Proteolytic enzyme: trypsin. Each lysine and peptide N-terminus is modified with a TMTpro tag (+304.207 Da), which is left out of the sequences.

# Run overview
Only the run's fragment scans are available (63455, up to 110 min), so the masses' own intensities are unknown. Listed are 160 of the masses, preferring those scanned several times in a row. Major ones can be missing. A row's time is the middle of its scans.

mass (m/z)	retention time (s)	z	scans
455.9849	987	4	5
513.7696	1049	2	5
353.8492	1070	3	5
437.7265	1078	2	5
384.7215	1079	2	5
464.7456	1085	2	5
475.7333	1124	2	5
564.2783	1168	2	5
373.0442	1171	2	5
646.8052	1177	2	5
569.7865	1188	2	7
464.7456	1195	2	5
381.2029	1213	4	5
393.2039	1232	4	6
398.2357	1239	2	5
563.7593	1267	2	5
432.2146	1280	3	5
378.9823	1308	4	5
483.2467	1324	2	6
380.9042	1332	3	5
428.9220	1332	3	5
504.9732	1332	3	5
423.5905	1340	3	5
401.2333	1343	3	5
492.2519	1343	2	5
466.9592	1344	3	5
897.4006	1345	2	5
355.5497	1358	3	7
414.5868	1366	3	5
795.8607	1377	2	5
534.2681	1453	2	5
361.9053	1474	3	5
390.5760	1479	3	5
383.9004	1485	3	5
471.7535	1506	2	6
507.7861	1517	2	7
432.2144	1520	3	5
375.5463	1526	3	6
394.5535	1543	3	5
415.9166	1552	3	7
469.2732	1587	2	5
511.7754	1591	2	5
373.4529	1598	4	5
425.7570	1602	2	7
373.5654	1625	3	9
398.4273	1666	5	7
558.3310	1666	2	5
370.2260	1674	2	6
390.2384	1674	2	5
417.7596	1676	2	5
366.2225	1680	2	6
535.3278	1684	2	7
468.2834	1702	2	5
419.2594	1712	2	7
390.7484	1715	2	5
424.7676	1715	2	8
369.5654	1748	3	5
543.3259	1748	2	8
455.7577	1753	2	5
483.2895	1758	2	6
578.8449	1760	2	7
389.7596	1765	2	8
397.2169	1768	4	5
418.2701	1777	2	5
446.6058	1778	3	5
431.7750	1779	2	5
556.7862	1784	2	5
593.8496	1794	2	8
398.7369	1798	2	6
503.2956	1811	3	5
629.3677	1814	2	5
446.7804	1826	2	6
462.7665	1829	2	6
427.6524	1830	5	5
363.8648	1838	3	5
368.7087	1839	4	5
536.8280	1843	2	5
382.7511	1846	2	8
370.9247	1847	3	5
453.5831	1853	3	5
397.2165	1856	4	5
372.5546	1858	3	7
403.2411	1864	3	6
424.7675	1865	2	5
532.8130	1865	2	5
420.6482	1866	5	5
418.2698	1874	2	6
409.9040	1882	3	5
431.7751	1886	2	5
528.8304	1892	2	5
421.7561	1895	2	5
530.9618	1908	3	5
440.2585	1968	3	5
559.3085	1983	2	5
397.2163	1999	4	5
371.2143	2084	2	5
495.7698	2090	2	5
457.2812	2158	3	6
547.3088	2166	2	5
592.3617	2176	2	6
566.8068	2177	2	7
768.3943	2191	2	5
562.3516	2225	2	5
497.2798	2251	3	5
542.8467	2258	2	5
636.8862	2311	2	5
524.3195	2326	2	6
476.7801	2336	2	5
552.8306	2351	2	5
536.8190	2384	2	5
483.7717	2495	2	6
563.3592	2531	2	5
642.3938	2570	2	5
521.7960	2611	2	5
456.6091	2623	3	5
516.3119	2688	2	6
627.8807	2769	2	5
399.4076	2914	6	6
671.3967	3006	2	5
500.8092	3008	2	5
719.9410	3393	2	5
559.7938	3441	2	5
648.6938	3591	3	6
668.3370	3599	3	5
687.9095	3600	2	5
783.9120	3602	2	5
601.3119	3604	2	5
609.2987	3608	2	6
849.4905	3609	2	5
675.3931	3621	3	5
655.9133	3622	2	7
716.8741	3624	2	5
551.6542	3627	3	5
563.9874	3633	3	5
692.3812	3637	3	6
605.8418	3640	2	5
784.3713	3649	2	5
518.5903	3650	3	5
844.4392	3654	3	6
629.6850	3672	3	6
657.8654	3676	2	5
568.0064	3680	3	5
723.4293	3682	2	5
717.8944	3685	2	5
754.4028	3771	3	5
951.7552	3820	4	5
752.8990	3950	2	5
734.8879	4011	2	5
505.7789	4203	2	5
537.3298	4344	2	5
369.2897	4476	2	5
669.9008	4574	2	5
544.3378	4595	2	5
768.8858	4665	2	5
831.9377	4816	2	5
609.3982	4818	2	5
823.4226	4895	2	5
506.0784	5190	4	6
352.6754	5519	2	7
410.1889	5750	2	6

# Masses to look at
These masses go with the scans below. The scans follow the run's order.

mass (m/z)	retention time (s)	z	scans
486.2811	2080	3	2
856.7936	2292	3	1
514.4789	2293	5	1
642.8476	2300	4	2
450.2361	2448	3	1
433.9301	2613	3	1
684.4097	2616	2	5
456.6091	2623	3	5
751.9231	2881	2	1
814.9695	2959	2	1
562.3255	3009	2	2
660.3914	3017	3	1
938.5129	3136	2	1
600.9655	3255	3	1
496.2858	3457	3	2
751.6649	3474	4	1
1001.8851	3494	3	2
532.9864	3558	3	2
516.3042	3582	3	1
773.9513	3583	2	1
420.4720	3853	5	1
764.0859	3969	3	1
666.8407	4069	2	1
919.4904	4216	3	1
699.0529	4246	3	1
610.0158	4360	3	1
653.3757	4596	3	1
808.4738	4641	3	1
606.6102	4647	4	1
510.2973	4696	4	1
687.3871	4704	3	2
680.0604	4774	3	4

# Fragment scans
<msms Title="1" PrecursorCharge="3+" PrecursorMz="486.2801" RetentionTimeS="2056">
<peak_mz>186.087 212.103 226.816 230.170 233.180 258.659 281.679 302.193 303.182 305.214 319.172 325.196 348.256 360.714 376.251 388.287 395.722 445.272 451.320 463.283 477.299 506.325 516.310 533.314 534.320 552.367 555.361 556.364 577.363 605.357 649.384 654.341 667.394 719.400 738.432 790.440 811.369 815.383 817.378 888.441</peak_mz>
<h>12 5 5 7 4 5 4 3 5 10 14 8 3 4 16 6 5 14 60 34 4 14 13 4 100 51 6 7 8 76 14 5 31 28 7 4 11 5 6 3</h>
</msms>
Labelled peaks: internal AN = 186.087, tag ion = 305.214, y3-18(2+) = 325.196, a1 = 348.256, y4-18(2+) = 360.714, b1 = 376.251, b2-18 = 445.272, y1 = 451.320, b2 = 463.283, a3 = 506.325, b3-18 = 516.310, b3 = 534.320, y2 = 552.367, a4 = 577.363, b4 = 605.357, y3-18 = 649.384, y3 = 667.394, b5 = 719.400, y4 = 738.432, b6 = 790.440, b7-17 = 888.441
Proposed peptides: {"ASAANADTK": "99%"}

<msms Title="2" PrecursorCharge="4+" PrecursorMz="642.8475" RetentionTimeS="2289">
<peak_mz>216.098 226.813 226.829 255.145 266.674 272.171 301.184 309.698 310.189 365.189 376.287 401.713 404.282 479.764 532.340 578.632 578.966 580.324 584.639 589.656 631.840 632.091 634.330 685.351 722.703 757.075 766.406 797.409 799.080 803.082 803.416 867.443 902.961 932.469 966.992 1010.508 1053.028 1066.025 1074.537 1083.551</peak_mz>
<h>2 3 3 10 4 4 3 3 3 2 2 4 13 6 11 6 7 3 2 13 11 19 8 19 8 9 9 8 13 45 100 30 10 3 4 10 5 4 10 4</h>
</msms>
Labelled peaks: y2-17 = 255.145, y2 = 272.171, a1 = 376.287, y8(2+) = 401.713, b1 = 404.282, y9(2+) = 479.764, b2 = 532.340, b13(3+) = 589.656, y6 = 634.330, y13(2+) = 685.351, b19(3+) = 766.406, y16-17(2+) = 867.443, y17-17(2+) = 902.961, y18-17(2+) = 966.992, y19-17(2+) = 1010.508, y20-17(2+) = 1074.537
Proposed peptides: {"VQSQAPQRPQGERPAGGFTPR": "90%"}

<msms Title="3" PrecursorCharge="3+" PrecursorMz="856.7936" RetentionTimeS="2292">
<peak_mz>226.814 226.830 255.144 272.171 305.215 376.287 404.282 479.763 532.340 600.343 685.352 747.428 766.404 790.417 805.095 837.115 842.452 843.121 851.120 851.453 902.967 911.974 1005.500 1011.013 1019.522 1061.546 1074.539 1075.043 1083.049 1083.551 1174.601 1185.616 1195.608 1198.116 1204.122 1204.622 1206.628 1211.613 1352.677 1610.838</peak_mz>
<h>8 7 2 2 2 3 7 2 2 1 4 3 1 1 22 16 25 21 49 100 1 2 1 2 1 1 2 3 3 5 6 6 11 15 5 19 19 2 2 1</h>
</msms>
Same neutral mass as scan 2, at another charge and at about the same time. The peaks in common include that scan's b1, b2, y2, y9(2+) and y13(2+).
Labelled peaks: y2-17 = 255.144, y2 = 272.171, tag ion = 305.215, a1 = 376.287, b1 = 404.282, y9(2+) = 479.763, b2 = 532.340, b8(2+) = 600.343, y13(2+) = 685.352, b4 = 747.428, p-17(3+) = 851.120, p-17(3+) iso1 = 851.453, y17-17(2+) = 902.967, y20-17(2+) = 1074.539, y20-17(2+) iso1 = 1075.043, y20(2+) = 1083.049, y20(2+) iso1 = 1083.551, y13-17 = 1352.677, b12 = 1610.838
Proposed peptides: {"VQSQAPQRPQGERPAGGFTPR": "90%"}

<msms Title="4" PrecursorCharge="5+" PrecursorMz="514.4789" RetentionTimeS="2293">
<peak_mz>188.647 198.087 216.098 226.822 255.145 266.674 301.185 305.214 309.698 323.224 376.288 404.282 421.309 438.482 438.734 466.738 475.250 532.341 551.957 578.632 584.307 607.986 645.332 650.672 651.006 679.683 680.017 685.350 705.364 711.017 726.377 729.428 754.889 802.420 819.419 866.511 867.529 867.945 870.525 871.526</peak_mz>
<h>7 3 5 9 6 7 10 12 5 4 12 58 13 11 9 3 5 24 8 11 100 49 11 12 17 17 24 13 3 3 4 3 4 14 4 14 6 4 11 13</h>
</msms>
The same neutral mass as scan 3, in a different charge state and at about the same time. The peaks in common include that scan's b1, b2 and y13(2+).
Labelled peaks: internal QS-18 = 198.087, internal QS = 216.098, y2-17 = 255.145, tag ion = 305.214, a1 = 376.288, b1 = 404.282, b2 = 532.341, y15(3+) = 551.957, y16(3+) = 584.307, y17(3+) = 607.986, y18(3+) = 650.672, y18(3+) iso1 = 651.006, y19(3+) = 679.683, y19(3+) iso1 = 680.017, y13(2+) = 685.350, y7 = 705.364, b4-18 = 729.428, y14-17(2+) = 754.889, y8 = 802.420
Proposed peptides: {"VQSQAPQRPQGERPAGGFTPR": "90%"}

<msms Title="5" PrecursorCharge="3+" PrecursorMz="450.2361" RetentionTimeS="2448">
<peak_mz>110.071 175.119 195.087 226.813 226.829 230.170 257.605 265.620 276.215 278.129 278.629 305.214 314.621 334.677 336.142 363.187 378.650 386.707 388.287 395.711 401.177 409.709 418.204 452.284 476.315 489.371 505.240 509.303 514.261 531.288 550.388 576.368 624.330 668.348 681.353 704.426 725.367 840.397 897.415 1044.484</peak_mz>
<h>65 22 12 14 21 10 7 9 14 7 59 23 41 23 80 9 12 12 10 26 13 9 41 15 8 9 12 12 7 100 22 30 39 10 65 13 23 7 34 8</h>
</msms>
Labelled peaks: H immonium = 110.071, y1 = 175.119, internal GH = 195.087, tag ion = 305.214, y5(2+) = 334.677, y6(2+) = 363.187, y3-17 = 401.177, b5(2+) = 409.709, y3 = 418.204, b1 = 452.284, b2 = 509.303, y4-17 = 514.261, y4 = 531.288, b3 = 624.330, y5 = 668.348, b4 = 681.353, y6 = 725.367, y7 = 840.397, y8 = 897.415
Proposed peptides: {"FGDGHLNER": "99%"}

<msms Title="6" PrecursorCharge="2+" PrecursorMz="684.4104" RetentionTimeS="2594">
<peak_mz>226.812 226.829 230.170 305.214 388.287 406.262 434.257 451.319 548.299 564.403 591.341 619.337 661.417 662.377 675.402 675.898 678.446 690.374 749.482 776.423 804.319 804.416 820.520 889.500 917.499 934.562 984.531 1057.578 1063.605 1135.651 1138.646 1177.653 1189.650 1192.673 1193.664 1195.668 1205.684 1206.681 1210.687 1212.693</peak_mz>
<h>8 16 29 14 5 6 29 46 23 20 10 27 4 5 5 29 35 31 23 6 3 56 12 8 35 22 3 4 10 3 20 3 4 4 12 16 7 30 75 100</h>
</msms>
Labelled peaks: tag ion = 305.214, a1 = 406.262, b1 = 434.257, y1 = 451.319, b2 = 548.299, y2 = 564.403, a3 = 591.341, b3 = 619.337, y3-17 = 661.417, a4 = 662.377, p-18(2+) = 675.402, p-17(2+) = 675.898, y3 = 678.446, b4 = 690.374, y4 = 749.482, a5 = 776.423, b5 = 804.416, y5 = 820.520, a6 = 889.500, b6 = 917.499, y6 = 934.562
Proposed peptides: {"ENAANIK": "99%"}

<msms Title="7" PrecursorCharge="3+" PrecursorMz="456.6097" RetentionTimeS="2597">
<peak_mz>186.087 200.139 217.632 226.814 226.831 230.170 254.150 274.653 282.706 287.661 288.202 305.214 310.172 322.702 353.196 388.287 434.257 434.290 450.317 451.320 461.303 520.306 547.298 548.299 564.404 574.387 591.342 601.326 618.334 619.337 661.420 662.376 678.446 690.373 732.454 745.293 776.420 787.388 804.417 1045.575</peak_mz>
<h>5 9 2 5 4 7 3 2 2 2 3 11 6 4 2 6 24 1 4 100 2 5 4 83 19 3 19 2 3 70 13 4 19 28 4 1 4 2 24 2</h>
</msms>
Same neutral mass as scan 6, at another charge and at about the same time. The peaks in common include scan 6's b1, b2, b3, b4, b5, y1, y2 and y3.
Labelled peaks: internal NA = 186.087, y2(2+) = 282.706, tag ion = 305.214, b1 = 434.257, y1-17 = 434.290, y1 = 451.320, a2 = 520.306, b2 = 548.299, y2 = 564.404, a3 = 591.342, b3-18 = 601.326, b3 = 619.337, y3-17 = 661.420, a4 = 662.376, y3 = 678.446, b4 = 690.373, y4-17 = 732.454, a5 = 776.420, b5-17 = 787.388, b5 = 804.417
Proposed peptides: {"ENAANIK": "99%"}

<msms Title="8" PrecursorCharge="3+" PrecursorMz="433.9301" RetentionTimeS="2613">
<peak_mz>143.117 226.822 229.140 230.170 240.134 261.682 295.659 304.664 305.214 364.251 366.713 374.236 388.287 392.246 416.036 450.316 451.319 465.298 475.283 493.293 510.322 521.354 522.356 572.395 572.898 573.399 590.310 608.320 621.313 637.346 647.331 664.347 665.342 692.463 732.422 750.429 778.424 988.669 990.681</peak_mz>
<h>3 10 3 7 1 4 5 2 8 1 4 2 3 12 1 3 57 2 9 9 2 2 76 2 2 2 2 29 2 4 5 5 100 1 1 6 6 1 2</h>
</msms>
Labelled peaks: y2(2+) = 261.682, tag ion = 305.214, a1 = 364.251, b1 = 392.246, y1 = 451.319, a2 = 465.298, b2-18 = 475.283, b2 = 493.293, y2 = 522.356, b3-18 = 590.310, b3 = 608.320, a4 = 637.346, b4-18 = 647.331, b4 = 665.342, y4 = 692.463, a5 = 750.429, b5 = 778.424
Proposed peptides: {"STDGIAK": "99%"}

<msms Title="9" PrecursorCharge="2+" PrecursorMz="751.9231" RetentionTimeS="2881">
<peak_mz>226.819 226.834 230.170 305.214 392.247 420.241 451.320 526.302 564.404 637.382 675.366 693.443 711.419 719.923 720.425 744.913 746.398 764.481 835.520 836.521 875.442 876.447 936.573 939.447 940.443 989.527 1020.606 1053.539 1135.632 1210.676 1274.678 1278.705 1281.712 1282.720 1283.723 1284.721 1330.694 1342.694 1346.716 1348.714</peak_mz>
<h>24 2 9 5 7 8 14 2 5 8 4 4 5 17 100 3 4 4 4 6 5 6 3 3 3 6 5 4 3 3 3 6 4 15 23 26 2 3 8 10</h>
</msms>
Labelled peaks: tag ion = 305.214, a1 = 392.247, b1 = 420.241, y1 = 451.320, y2 = 564.404, b4-64 = 675.366, y3 = 693.443, p-64(2+) = 719.923, b5-64 = 746.398, y4 = 764.481, y5 = 835.520, b6-64 = 875.442, y6 = 936.573, b6 = 939.447, b6 iso1 = 940.443
Proposed peptides: {"DM[Oxidation]TAAELK": "90%"}

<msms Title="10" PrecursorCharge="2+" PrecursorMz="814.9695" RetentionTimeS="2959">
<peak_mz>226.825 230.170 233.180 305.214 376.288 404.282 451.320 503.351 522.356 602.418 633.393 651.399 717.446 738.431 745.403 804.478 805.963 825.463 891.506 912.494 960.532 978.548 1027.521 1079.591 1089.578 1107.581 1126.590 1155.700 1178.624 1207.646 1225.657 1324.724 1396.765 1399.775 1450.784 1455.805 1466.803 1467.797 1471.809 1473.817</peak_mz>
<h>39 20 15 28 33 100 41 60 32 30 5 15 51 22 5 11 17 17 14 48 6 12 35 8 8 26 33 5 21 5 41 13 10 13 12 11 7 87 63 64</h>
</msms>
Labelled peaks: tag ion = 305.214, a1 = 376.288, b1 = 404.282, y1 = 451.320, b2 = 503.351, y2 = 522.356, b3 = 602.418, y3-18 = 633.393, y3 = 651.399, b4 = 717.446, y4 = 738.431, b5 = 804.478, p-18(2+) = 805.963, y5 = 825.463, b6 = 891.506, y6 = 912.494, b7-18 = 960.532, b7 = 978.548, y7 = 1027.521, a8 = 1079.591, b8-18 = 1089.578, b8 = 1107.581, y8 = 1126.590, b9 = 1178.624, y9-18 = 1207.646, y9 = 1225.657
Proposed peptides: {"VVVDSSSEAK": "99%"}

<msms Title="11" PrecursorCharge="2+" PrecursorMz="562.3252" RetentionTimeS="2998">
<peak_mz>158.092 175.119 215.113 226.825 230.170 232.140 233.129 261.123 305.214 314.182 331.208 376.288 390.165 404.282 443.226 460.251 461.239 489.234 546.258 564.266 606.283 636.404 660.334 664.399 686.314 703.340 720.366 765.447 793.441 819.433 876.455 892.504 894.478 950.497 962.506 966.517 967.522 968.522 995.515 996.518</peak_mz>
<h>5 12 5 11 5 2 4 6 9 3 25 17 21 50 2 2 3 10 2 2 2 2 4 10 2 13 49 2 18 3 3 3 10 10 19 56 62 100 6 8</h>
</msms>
Labelled peaks: y1-17 = 158.092, y1 = 175.119, y2-17 = 215.113, y2 = 232.140, tag ion = 305.214, y3-17 = 314.182, y3 = 331.208, a1 = 376.288, internal PYE = 390.165, b1 = 404.282, y4-17 = 443.226, y4 = 460.251, internal PYEV = 489.234, internal PYEVG = 546.258, y5-17 = 606.283, a3 = 636.404, b3 = 664.399, y6-17 = 703.340, y6 = 720.366, a4 = 765.447, b4 = 793.441, b5 = 892.504
Proposed peptides: {"VPYEVGR": "99%"}

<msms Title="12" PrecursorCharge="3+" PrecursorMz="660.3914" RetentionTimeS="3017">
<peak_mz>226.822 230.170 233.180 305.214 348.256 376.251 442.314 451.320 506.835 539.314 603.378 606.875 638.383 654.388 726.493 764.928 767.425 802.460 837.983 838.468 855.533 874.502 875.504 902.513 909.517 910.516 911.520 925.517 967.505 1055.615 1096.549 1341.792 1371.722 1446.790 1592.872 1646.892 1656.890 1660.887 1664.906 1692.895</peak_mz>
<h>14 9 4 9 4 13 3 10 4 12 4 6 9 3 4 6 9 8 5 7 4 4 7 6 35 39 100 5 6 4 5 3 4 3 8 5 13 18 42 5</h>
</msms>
Labelled peaks: tag ion = 305.214, a1 = 348.256, b1 = 376.251, y2(2+) = 442.314, y1 = 451.320, y3(2+) = 506.835, b2 = 539.314, y5(2+) = 606.875, b3 = 638.383, p-18(3+) = 654.388, b8(2+) = 764.928, b4 = 767.425, y8(2+) = 802.460, b5 = 838.468, b6 = 967.505, b7 = 1096.549, y6 = 1341.792
Proposed peptides: {"AYVEAEEKK": "99%"}

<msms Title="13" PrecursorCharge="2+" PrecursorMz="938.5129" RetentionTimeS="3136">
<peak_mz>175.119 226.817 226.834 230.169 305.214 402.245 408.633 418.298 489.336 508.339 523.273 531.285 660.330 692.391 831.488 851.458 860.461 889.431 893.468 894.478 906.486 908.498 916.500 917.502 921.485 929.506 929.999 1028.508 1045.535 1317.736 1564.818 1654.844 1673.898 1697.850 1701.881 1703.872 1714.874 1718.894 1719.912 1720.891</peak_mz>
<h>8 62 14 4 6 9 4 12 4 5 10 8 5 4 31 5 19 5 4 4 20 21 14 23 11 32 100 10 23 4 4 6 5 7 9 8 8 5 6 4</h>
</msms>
Labelled peaks: y1 = 175.119, tag ion = 305.214, y3 = 402.245, b1 = 418.298, b2 = 489.336, y8(2+) = 523.273, y4 = 531.285, y5 = 660.330, b5 = 831.488, b12(2+) = 851.458, p-18(2+) = 929.506, p-17(2+) = 929.999, y8-17 = 1028.508, y8 = 1045.535
Proposed peptides: {"LANLDQTREENLR": "99%"}

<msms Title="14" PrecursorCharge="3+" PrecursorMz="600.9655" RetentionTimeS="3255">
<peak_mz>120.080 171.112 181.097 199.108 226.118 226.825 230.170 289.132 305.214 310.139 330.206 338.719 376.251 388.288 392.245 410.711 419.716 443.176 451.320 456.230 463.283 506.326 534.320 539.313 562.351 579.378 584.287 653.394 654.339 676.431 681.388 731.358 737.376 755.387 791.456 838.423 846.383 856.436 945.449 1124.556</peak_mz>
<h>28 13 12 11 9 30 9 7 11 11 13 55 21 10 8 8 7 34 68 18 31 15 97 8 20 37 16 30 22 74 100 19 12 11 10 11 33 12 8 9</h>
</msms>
Labelled peaks: F immonium = 120.080, tag ion = 305.214, b1 = 392.245, y4 = 456.230, b2 = 539.313, y5 = 584.287, b3 = 654.339, y6 = 731.358, b4-18 = 737.376, b4 = 755.387, b5-18 = 838.423, y7 = 846.383, b5 = 856.436, y8 = 945.449
Proposed peptides: {"SFDTTVDFQGSHR": "99%"}

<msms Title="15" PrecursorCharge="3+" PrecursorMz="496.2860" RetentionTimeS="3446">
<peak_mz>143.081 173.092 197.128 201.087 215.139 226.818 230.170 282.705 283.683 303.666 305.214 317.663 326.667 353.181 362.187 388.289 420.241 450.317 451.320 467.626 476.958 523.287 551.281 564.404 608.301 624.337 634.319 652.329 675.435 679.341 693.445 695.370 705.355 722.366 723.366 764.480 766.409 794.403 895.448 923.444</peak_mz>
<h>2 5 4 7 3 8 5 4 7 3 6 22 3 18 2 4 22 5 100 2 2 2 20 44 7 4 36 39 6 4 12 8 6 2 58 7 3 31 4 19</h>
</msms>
Compared with scan 9, the neutral mass is about 16.00 Da lighter. Recurring here: scan 9's b1, y1, y2, y3 and y4. Shifted by that mass: that scan's b6 to 923.444.
Labelled peaks: internal AA = 143.081, internal TA = 173.092, internal AE = 201.087, y2(2+) = 282.705, tag ion = 305.214, b1 = 420.241, y1 = 451.320, a2 = 523.287, b2 = 551.281, y2 = 564.404, a3 = 624.337, b3-18 = 634.319, b3 = 652.329, y3-18 = 675.435, y3 = 693.445, a4 = 695.370, b4-18 = 705.355, b4 = 723.366, y4 = 764.480, a5 = 766.409, b5 = 794.403, a6 = 895.448, b6 = 923.444
Proposed peptides: {"DMTAAELK": "99%"}

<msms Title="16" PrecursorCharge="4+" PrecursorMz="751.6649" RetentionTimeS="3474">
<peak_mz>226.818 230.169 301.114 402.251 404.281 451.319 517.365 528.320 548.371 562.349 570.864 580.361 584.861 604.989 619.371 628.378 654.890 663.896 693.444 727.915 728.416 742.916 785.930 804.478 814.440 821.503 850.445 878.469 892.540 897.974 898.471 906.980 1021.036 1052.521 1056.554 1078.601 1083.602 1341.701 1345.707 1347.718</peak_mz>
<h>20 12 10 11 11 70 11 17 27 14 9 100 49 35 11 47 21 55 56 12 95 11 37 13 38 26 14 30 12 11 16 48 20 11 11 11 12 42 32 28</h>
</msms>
Labelled peaks: internal N[Deamidated]GQ = 301.114, y4-18(2+) = 402.251, y1 = 451.319, b5(2+) = 528.320, y2-18 = 562.349, y2 = 580.361, b6(2+) = 584.861, b7-18(2+) = 619.371, b7(2+) = 628.378, b8-18(2+) = 654.890, b8(2+) = 663.896, y3 = 693.444, b9(2+) = 728.416, b10(2+) = 785.930, y4-17 = 804.478, b11(2+) = 814.440, y4 = 821.503, b12(2+) = 878.469, y5 = 892.540, b13-18(2+) = 897.974, b13-17(2+) = 898.471, b13(2+) = 906.980, b15(2+) = 1021.036, b16(2+) = 1056.554, y7 = 1078.601
Proposed peptides: {"KGSSSISAEN[Deamidated]GQGIDAAQLEK": "99%"}

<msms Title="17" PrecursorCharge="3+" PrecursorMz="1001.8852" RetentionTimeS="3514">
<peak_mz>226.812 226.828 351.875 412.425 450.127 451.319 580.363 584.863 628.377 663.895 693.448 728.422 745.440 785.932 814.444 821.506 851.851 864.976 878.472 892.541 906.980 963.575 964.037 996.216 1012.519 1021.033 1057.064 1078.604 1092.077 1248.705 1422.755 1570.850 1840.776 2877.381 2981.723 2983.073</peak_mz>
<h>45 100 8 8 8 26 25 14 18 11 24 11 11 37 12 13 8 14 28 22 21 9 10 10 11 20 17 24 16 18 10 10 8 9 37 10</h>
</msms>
The same neutral mass as scan 16, in a different charge state. Shared peaks include that scan's b13(2+), b15(2+), y1, y2, y3, y4, y5 and y7.
Labelled peaks: y1 = 451.319, y2 = 580.363, b6(2+) = 584.863, b7(2+) = 628.377, b8(2+) = 663.895, y3 = 693.448, b9(2+) = 728.422, b10(2+) = 785.932, b11(2+) = 814.444, y4 = 821.506, b12(2+) = 878.472, y5 = 892.541, b13(2+) = 906.980, y6 = 963.575, p-17(3+) = 996.216, b15-17(2+) = 1012.519, b15(2+) = 1021.033, y7 = 1078.604, b17(2+) = 1092.077, y9 = 1248.705, b10 = 1570.850
Proposed peptides: {"KGSSSISAEN[Deamidated]GQGIDAAQLEK": "99%"}

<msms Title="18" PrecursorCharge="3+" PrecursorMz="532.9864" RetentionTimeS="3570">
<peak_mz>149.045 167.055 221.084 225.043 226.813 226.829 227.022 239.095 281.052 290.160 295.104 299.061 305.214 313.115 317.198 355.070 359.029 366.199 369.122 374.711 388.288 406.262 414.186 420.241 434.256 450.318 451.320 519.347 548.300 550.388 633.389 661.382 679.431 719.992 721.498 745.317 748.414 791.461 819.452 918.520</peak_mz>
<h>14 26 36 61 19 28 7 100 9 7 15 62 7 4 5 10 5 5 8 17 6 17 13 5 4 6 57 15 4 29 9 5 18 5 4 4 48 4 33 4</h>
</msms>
Labelled peaks: tag ion = 305.214, b1 = 406.262, y1 = 451.320, b2 = 519.347, y2 = 550.388, b3 = 633.389, y3 = 679.431, b4 = 748.414, a5 = 791.461, b5 = 819.452, b6 = 918.520
Proposed peptides: {"TLNDAVEVK": "99%"}

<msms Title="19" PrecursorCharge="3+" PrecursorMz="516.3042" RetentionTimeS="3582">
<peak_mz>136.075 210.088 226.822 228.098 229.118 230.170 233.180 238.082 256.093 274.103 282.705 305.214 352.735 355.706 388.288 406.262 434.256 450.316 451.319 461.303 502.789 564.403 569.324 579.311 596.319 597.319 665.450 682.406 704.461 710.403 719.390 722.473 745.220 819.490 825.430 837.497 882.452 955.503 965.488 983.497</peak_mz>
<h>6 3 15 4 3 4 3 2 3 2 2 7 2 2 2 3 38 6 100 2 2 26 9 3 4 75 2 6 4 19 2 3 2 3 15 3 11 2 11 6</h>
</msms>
Labelled peaks: Y immonium = 136.075, internal ID = 229.118, internal DGT-18 = 256.093, internal DGT = 274.103, y2(2+) = 282.705, tag ion = 305.214, y4-18(2+) = 352.735, a1 = 406.262, b1 = 434.256, y1 = 451.319, y2 = 564.403, a2 = 569.324, b2-18 = 579.311, b2 = 597.319, y3 = 665.450, a3 = 682.406, y4-18 = 704.461, b3 = 710.403, y4 = 722.473, y5-18 = 819.490, b4 = 825.430, y5 = 837.497, b5 = 882.452, a6 = 955.503, b6-18 = 965.488, b6 = 983.497
Proposed peptides: {"EYIDGTIK": "99%"}

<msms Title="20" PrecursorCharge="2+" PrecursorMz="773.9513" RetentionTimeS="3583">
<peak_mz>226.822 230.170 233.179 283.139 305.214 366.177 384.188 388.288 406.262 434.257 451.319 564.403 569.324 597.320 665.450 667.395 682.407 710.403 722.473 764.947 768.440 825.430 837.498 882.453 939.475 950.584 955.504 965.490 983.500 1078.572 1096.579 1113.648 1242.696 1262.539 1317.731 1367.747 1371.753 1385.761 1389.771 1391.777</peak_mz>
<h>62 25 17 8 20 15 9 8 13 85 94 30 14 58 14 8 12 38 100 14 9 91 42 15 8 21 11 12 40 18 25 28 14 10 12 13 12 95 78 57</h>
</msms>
Same neutral mass as scan 19, at another charge and at about the same time. Recurring here: that scan's b4, b5, b6, y1, y2, y3, y4 and y5.
Labelled peaks: tag ion = 305.214, a1 = 406.262, b1 = 434.257, y1 = 451.319, y2 = 564.403, a2 = 569.324, b2 = 597.320, y3 = 665.450, a3 = 682.407, b3 = 710.403, y4 = 722.473, p-18(2+) = 764.947, b4 = 825.430, y5 = 837.498, b5 = 882.453, y6 = 950.584, a6 = 955.504, b6-18 = 965.490, b6 = 983.500, b7-18 = 1078.572, b7 = 1096.579, y7 = 1113.648
Proposed peptides: {"EYIDGTIK": "99%"}

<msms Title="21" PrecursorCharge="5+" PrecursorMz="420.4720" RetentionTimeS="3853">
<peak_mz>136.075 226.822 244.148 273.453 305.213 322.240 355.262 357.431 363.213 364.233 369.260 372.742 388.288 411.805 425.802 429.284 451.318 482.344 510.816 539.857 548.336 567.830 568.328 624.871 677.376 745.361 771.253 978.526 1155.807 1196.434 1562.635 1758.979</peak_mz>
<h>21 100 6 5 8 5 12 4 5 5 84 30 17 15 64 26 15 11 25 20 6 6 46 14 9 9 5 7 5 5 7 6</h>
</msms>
Labelled peaks: Y immonium = 136.075, tag ion = 305.213, y3-17(2+) = 364.233, b1(2+) = 369.260, y3(2+) = 372.742, b2(2+) = 425.802, y4(2+) = 429.284, y1 = 451.318, b3(2+) = 482.344, y5(2+) = 510.816, b4(2+) = 539.857, y6(2+) = 568.328, y7(2+) = 624.871
Proposed peptides: {"KLLDYLHRK": "99%"}

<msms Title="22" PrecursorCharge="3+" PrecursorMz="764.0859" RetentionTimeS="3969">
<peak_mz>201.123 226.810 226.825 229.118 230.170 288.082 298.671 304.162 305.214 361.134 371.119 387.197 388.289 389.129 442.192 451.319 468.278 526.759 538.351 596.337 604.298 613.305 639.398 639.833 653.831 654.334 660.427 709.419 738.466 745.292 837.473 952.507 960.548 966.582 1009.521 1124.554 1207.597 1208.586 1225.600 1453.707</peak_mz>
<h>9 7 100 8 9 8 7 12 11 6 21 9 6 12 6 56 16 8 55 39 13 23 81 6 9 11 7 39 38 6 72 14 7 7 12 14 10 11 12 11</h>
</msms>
Labelled peaks: internal TV = 201.123, internal VE = 229.118, internal N[Deamidated]GD = 288.082, tag ion = 305.214, internal N[Deamidated]GDT = 389.129, y1 = 451.319, b1 = 468.278, y2 = 538.351, b2 = 596.337, y3 = 639.398, b3 = 709.419, y4 = 738.466, b4 = 837.473, b5 = 952.507, y6 = 966.582, b6 = 1009.521, b7 = 1124.554, b8-18 = 1207.597, b8-17 = 1208.586, b8 = 1225.600, b10 = 1453.707
Proposed peptides: {"YQLQN[Deamidated]GDTVEVVTSK": "99%"}

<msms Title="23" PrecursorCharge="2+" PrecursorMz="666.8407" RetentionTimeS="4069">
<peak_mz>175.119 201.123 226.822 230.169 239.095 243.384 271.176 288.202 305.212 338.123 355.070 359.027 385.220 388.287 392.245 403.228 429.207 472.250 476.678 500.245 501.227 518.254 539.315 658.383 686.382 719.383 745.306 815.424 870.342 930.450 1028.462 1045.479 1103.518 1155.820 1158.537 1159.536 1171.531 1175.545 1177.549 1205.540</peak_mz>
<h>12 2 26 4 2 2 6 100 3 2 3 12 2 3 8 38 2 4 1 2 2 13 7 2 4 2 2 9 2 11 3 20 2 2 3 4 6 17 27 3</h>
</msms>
Labelled peaks: y1 = 175.119, y2-17 = 271.176, y2 = 288.202, tag ion = 305.212, y3-18 = 385.220, b1 = 392.245, y3 = 403.228, y4-18 = 500.245, y4-17 = 501.227, y4 = 518.254, b2 = 539.315, a3 = 658.383, b3 = 686.382, b4 = 815.424, b5 = 930.450, b6 = 1045.479
Proposed peptides: {"SFFEN[Deamidated]DLR": "99%"}

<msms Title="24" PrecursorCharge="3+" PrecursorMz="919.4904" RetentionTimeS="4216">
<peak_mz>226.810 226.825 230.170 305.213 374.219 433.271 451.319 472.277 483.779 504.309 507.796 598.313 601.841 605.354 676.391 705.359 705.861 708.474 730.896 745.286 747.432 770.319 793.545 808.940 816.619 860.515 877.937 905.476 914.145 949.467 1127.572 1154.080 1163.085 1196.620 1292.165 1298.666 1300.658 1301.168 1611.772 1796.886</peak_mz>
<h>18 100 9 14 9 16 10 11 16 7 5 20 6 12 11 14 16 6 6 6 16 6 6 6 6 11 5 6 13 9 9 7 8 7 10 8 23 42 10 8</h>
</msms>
Labelled peaks: tag ion = 305.213, b1 = 433.271, y1 = 451.319, y5(2+) = 483.779, b2 = 504.309, y7(2+) = 598.313, b3 = 605.354, b4 = 676.391, y9(2+) = 705.359, y9(2+) iso1 = 705.861, y3 = 708.474, b5 = 747.432, b6 = 860.515, y19-17(2+) = 1154.080, y11 = 1611.772
Proposed peptides: {"QATAALTALSDVDNDEETRK": "99%"}

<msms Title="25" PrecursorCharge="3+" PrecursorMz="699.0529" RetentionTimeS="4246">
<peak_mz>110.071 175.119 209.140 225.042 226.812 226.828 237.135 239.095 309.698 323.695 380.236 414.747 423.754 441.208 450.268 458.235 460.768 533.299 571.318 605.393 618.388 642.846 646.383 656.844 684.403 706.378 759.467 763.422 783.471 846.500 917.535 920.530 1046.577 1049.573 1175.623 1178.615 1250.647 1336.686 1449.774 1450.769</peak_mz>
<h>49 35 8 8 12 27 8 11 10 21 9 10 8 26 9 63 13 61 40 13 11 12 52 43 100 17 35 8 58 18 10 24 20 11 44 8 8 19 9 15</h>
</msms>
Labelled peaks: H immonium = 110.071, y1 = 175.119, internal HV-28 = 209.140, internal HV = 237.135, y4-17 = 441.208, y4 = 458.235, y8(2+) = 460.768, b2 = 533.299, y5 = 571.318, a3 = 618.388, b3 = 646.383, b9(2+) = 656.844, y6 = 684.403, b10(2+) = 706.378, b4 = 759.467, y7 = 783.471, b5 = 846.500, b6 = 917.535, y8 = 920.530, b7 = 1046.577, y9 = 1049.573, b8 = 1175.623, y10 = 1178.615, y12 = 1336.686, y13 = 1449.774
Proposed peptides: {"NNILSAEEHVIIPADR": "99%"}

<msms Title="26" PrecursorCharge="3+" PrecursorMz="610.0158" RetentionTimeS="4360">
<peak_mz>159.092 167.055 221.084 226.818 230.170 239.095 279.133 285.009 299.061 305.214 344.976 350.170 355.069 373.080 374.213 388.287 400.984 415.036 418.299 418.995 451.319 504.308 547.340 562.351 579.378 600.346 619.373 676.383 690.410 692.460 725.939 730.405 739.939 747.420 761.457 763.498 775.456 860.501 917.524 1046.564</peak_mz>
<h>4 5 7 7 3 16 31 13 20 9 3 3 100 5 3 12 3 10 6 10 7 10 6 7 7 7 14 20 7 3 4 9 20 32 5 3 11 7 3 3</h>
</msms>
Labelled peaks: y2 = 279.133, tag ion = 305.214, y3 = 350.170, b1 = 418.299, b2 = 547.340, internal GEK = 619.373, b3 = 676.383, internal GEKA = 690.410, b8(2+) = 739.939, b4 = 747.420, b9(2+) = 775.456, b5 = 860.501, b6 = 917.524, b7 = 1046.564
Proposed peptides: {"IEEALGEKAPY": "99%"}

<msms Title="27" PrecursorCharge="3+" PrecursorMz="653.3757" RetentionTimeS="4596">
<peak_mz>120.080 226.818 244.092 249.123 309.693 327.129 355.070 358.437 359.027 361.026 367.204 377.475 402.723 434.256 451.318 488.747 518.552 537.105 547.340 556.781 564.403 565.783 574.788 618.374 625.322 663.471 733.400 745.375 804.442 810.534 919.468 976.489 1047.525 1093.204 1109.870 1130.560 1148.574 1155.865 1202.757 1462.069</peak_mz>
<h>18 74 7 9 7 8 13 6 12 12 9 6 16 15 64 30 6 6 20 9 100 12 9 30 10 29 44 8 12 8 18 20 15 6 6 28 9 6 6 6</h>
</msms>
Labelled peaks: F immonium = 120.080, internal ADG = 244.092, internal TF = 249.123, b1 = 434.256, y1 = 451.318, b2 = 547.340, y2 = 564.403, b3 = 618.374, y3 = 663.471, b4 = 733.400, b5 = 804.442, y4 = 810.534, b6 = 919.468, b7 = 976.489, b8 = 1047.525, b9-18 = 1130.560, b9 = 1148.574
Proposed peptides: {"EIADADGATFVLK": "99%"}

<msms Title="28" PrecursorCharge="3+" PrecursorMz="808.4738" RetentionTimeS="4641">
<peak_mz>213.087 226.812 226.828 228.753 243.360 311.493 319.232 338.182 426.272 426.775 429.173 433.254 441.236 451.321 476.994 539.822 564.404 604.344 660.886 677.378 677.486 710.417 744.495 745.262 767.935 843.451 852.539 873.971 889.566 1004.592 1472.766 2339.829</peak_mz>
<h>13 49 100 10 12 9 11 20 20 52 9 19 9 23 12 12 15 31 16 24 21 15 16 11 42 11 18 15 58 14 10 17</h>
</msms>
Labelled peaks: internal DP = 213.087, b2(2+) = 426.775, y1 = 451.321, b4(2+) = 539.822, y2 = 564.404, b5(2+) = 604.344, b6(2+) = 660.886, y3 = 677.486, b7(2+) = 710.417, b8(2+) = 767.935, b2 = 852.539, b10(2+) = 873.971, y5 = 889.566, y6 = 1004.592
Proposed peptides: {"KDPEELVDPDILK": "90%"}

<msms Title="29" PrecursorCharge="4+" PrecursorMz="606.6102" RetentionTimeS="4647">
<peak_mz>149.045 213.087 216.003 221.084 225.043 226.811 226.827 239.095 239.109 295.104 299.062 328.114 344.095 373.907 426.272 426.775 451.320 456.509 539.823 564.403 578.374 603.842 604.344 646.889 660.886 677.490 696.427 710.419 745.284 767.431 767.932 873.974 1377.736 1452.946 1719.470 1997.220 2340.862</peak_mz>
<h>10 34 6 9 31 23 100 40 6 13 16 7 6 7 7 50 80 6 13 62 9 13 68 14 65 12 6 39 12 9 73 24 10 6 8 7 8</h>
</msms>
The same neutral mass as scan 28, in a different charge state and at about the same time. Shared peaks include that scan's b5(2+), b6(2+), b7(2+), b8(2+), b10(2+), y1, y2 and y3.
Labelled peaks: internal DP = 213.087, internal DPD = 328.114, b2(2+) = 426.775, y1 = 451.320, b4(2+) = 539.823, y2 = 564.403, b5(2+) = 604.344, b6(2+) = 660.886, y3 = 677.490, b7(2+) = 710.419, b8(2+) = 767.932, b10(2+) = 873.974
Proposed peptides: {"KDPEELVDPDILK": "99%"}

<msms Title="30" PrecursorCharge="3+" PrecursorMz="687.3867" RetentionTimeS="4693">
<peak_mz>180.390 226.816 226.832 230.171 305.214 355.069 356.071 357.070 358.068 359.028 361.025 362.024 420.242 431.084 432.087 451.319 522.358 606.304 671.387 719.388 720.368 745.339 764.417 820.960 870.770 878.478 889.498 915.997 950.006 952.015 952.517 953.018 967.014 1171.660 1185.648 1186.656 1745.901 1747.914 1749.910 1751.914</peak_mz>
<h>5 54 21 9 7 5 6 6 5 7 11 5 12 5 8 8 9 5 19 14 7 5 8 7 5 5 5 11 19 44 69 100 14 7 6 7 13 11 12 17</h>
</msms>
Labelled peaks: tag ion = 305.214, b1 = 420.242, y1 = 451.319, y2 = 522.358, y11(2+) = 671.387, b4 = 719.388, y13(2+) = 764.417, y14(2+) = 820.960, b6 = 889.498, y9 = 1171.660
Proposed peptides: {"DIADAVTAAGVEVAK, carrying a sodium ion in place of a proton (+21.982 Da) at an undetermined site": "40%"}

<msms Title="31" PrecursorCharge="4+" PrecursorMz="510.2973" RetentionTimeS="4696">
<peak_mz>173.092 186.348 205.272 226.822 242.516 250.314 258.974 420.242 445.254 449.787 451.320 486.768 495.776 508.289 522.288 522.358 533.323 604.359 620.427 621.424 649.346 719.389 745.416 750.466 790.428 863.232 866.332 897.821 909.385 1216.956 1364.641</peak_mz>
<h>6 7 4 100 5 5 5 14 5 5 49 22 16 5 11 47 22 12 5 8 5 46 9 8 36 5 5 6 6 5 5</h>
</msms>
Labelled peaks: internal TA = 173.092, b1 = 420.242, y1 = 451.320, y2 = 522.358, b2 = 533.323, b3 = 604.359, y3 = 621.424, b4 = 719.389, y4 = 750.466, b5 = 790.428
Proposed peptides: {"DIADAVTAAGVEVAK": "99%"}

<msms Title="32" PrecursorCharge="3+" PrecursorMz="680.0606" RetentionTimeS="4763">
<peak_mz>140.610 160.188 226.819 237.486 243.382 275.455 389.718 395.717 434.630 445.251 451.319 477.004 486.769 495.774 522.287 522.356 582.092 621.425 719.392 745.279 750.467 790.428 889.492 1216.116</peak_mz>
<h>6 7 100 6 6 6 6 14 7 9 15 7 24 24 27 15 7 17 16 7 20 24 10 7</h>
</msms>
The same neutral mass as scan 31, in a different charge state. Shared peaks include that scan's b4, b5, y1, y2, y3 and y4.
Labelled peaks: y1 = 451.319, y2 = 522.356, y3 = 621.425, b4 = 719.392, y4 = 750.467, b5 = 790.428, b6 = 889.492
Proposed peptides: {"DIADAVTAAGVEVAK": "99%"}

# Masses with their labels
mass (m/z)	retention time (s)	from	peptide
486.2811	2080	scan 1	ASAANADTK
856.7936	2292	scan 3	VQSQAPQRPQGERPAGGFTPR
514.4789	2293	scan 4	VQSQAPQRPQGERPAGGFTPR
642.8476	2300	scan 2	VQSQAPQRPQGERPAGGFTPR
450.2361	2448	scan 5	FGDGHLNER
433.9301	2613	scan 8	STDGIAK
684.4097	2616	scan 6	ENAANIK
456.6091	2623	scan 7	ENAANIK
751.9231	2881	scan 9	DM[Oxidation]TAAELK
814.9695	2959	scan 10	VVVDSSSEAK
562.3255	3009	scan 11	VPYEVGR
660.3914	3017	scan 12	AYVEAEEKK
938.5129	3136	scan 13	LANLDQTREENLR
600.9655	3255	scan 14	SFDTTVDFQGSHR
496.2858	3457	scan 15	DMTAAELK
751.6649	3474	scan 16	KGSSSISAEN[Deamidated]GQGIDAAQLEK
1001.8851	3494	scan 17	KGSSSISAEN[Deamidated]GQGIDAAQLEK
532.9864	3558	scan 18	TLNDAVEVK
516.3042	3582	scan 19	EYIDGTIK
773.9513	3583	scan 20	EYIDGTIK
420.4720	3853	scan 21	KLLDYLHRK
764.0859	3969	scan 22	YQLQN[Deamidated]GDTVEVVTSK
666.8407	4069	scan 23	SFFEN[Deamidated]DLR
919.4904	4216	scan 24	QATAALTALSDVDNDEETRK
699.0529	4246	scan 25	NNILSAEEHVIIPADR
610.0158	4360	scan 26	IEEALGEKAPY
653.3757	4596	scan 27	EIADADGATFVLK
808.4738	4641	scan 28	KDPEELVDPDILK
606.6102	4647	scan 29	KDPEELVDPDILK
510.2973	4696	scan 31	DIADAVTAAGVEVAK
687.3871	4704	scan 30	DIADAVTAAGVEVAK and a sodium ion in place of a proton (+21.982 Da), position not fixed by the fragments (only a guess)
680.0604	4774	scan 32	DIADAVTAAGVEVAK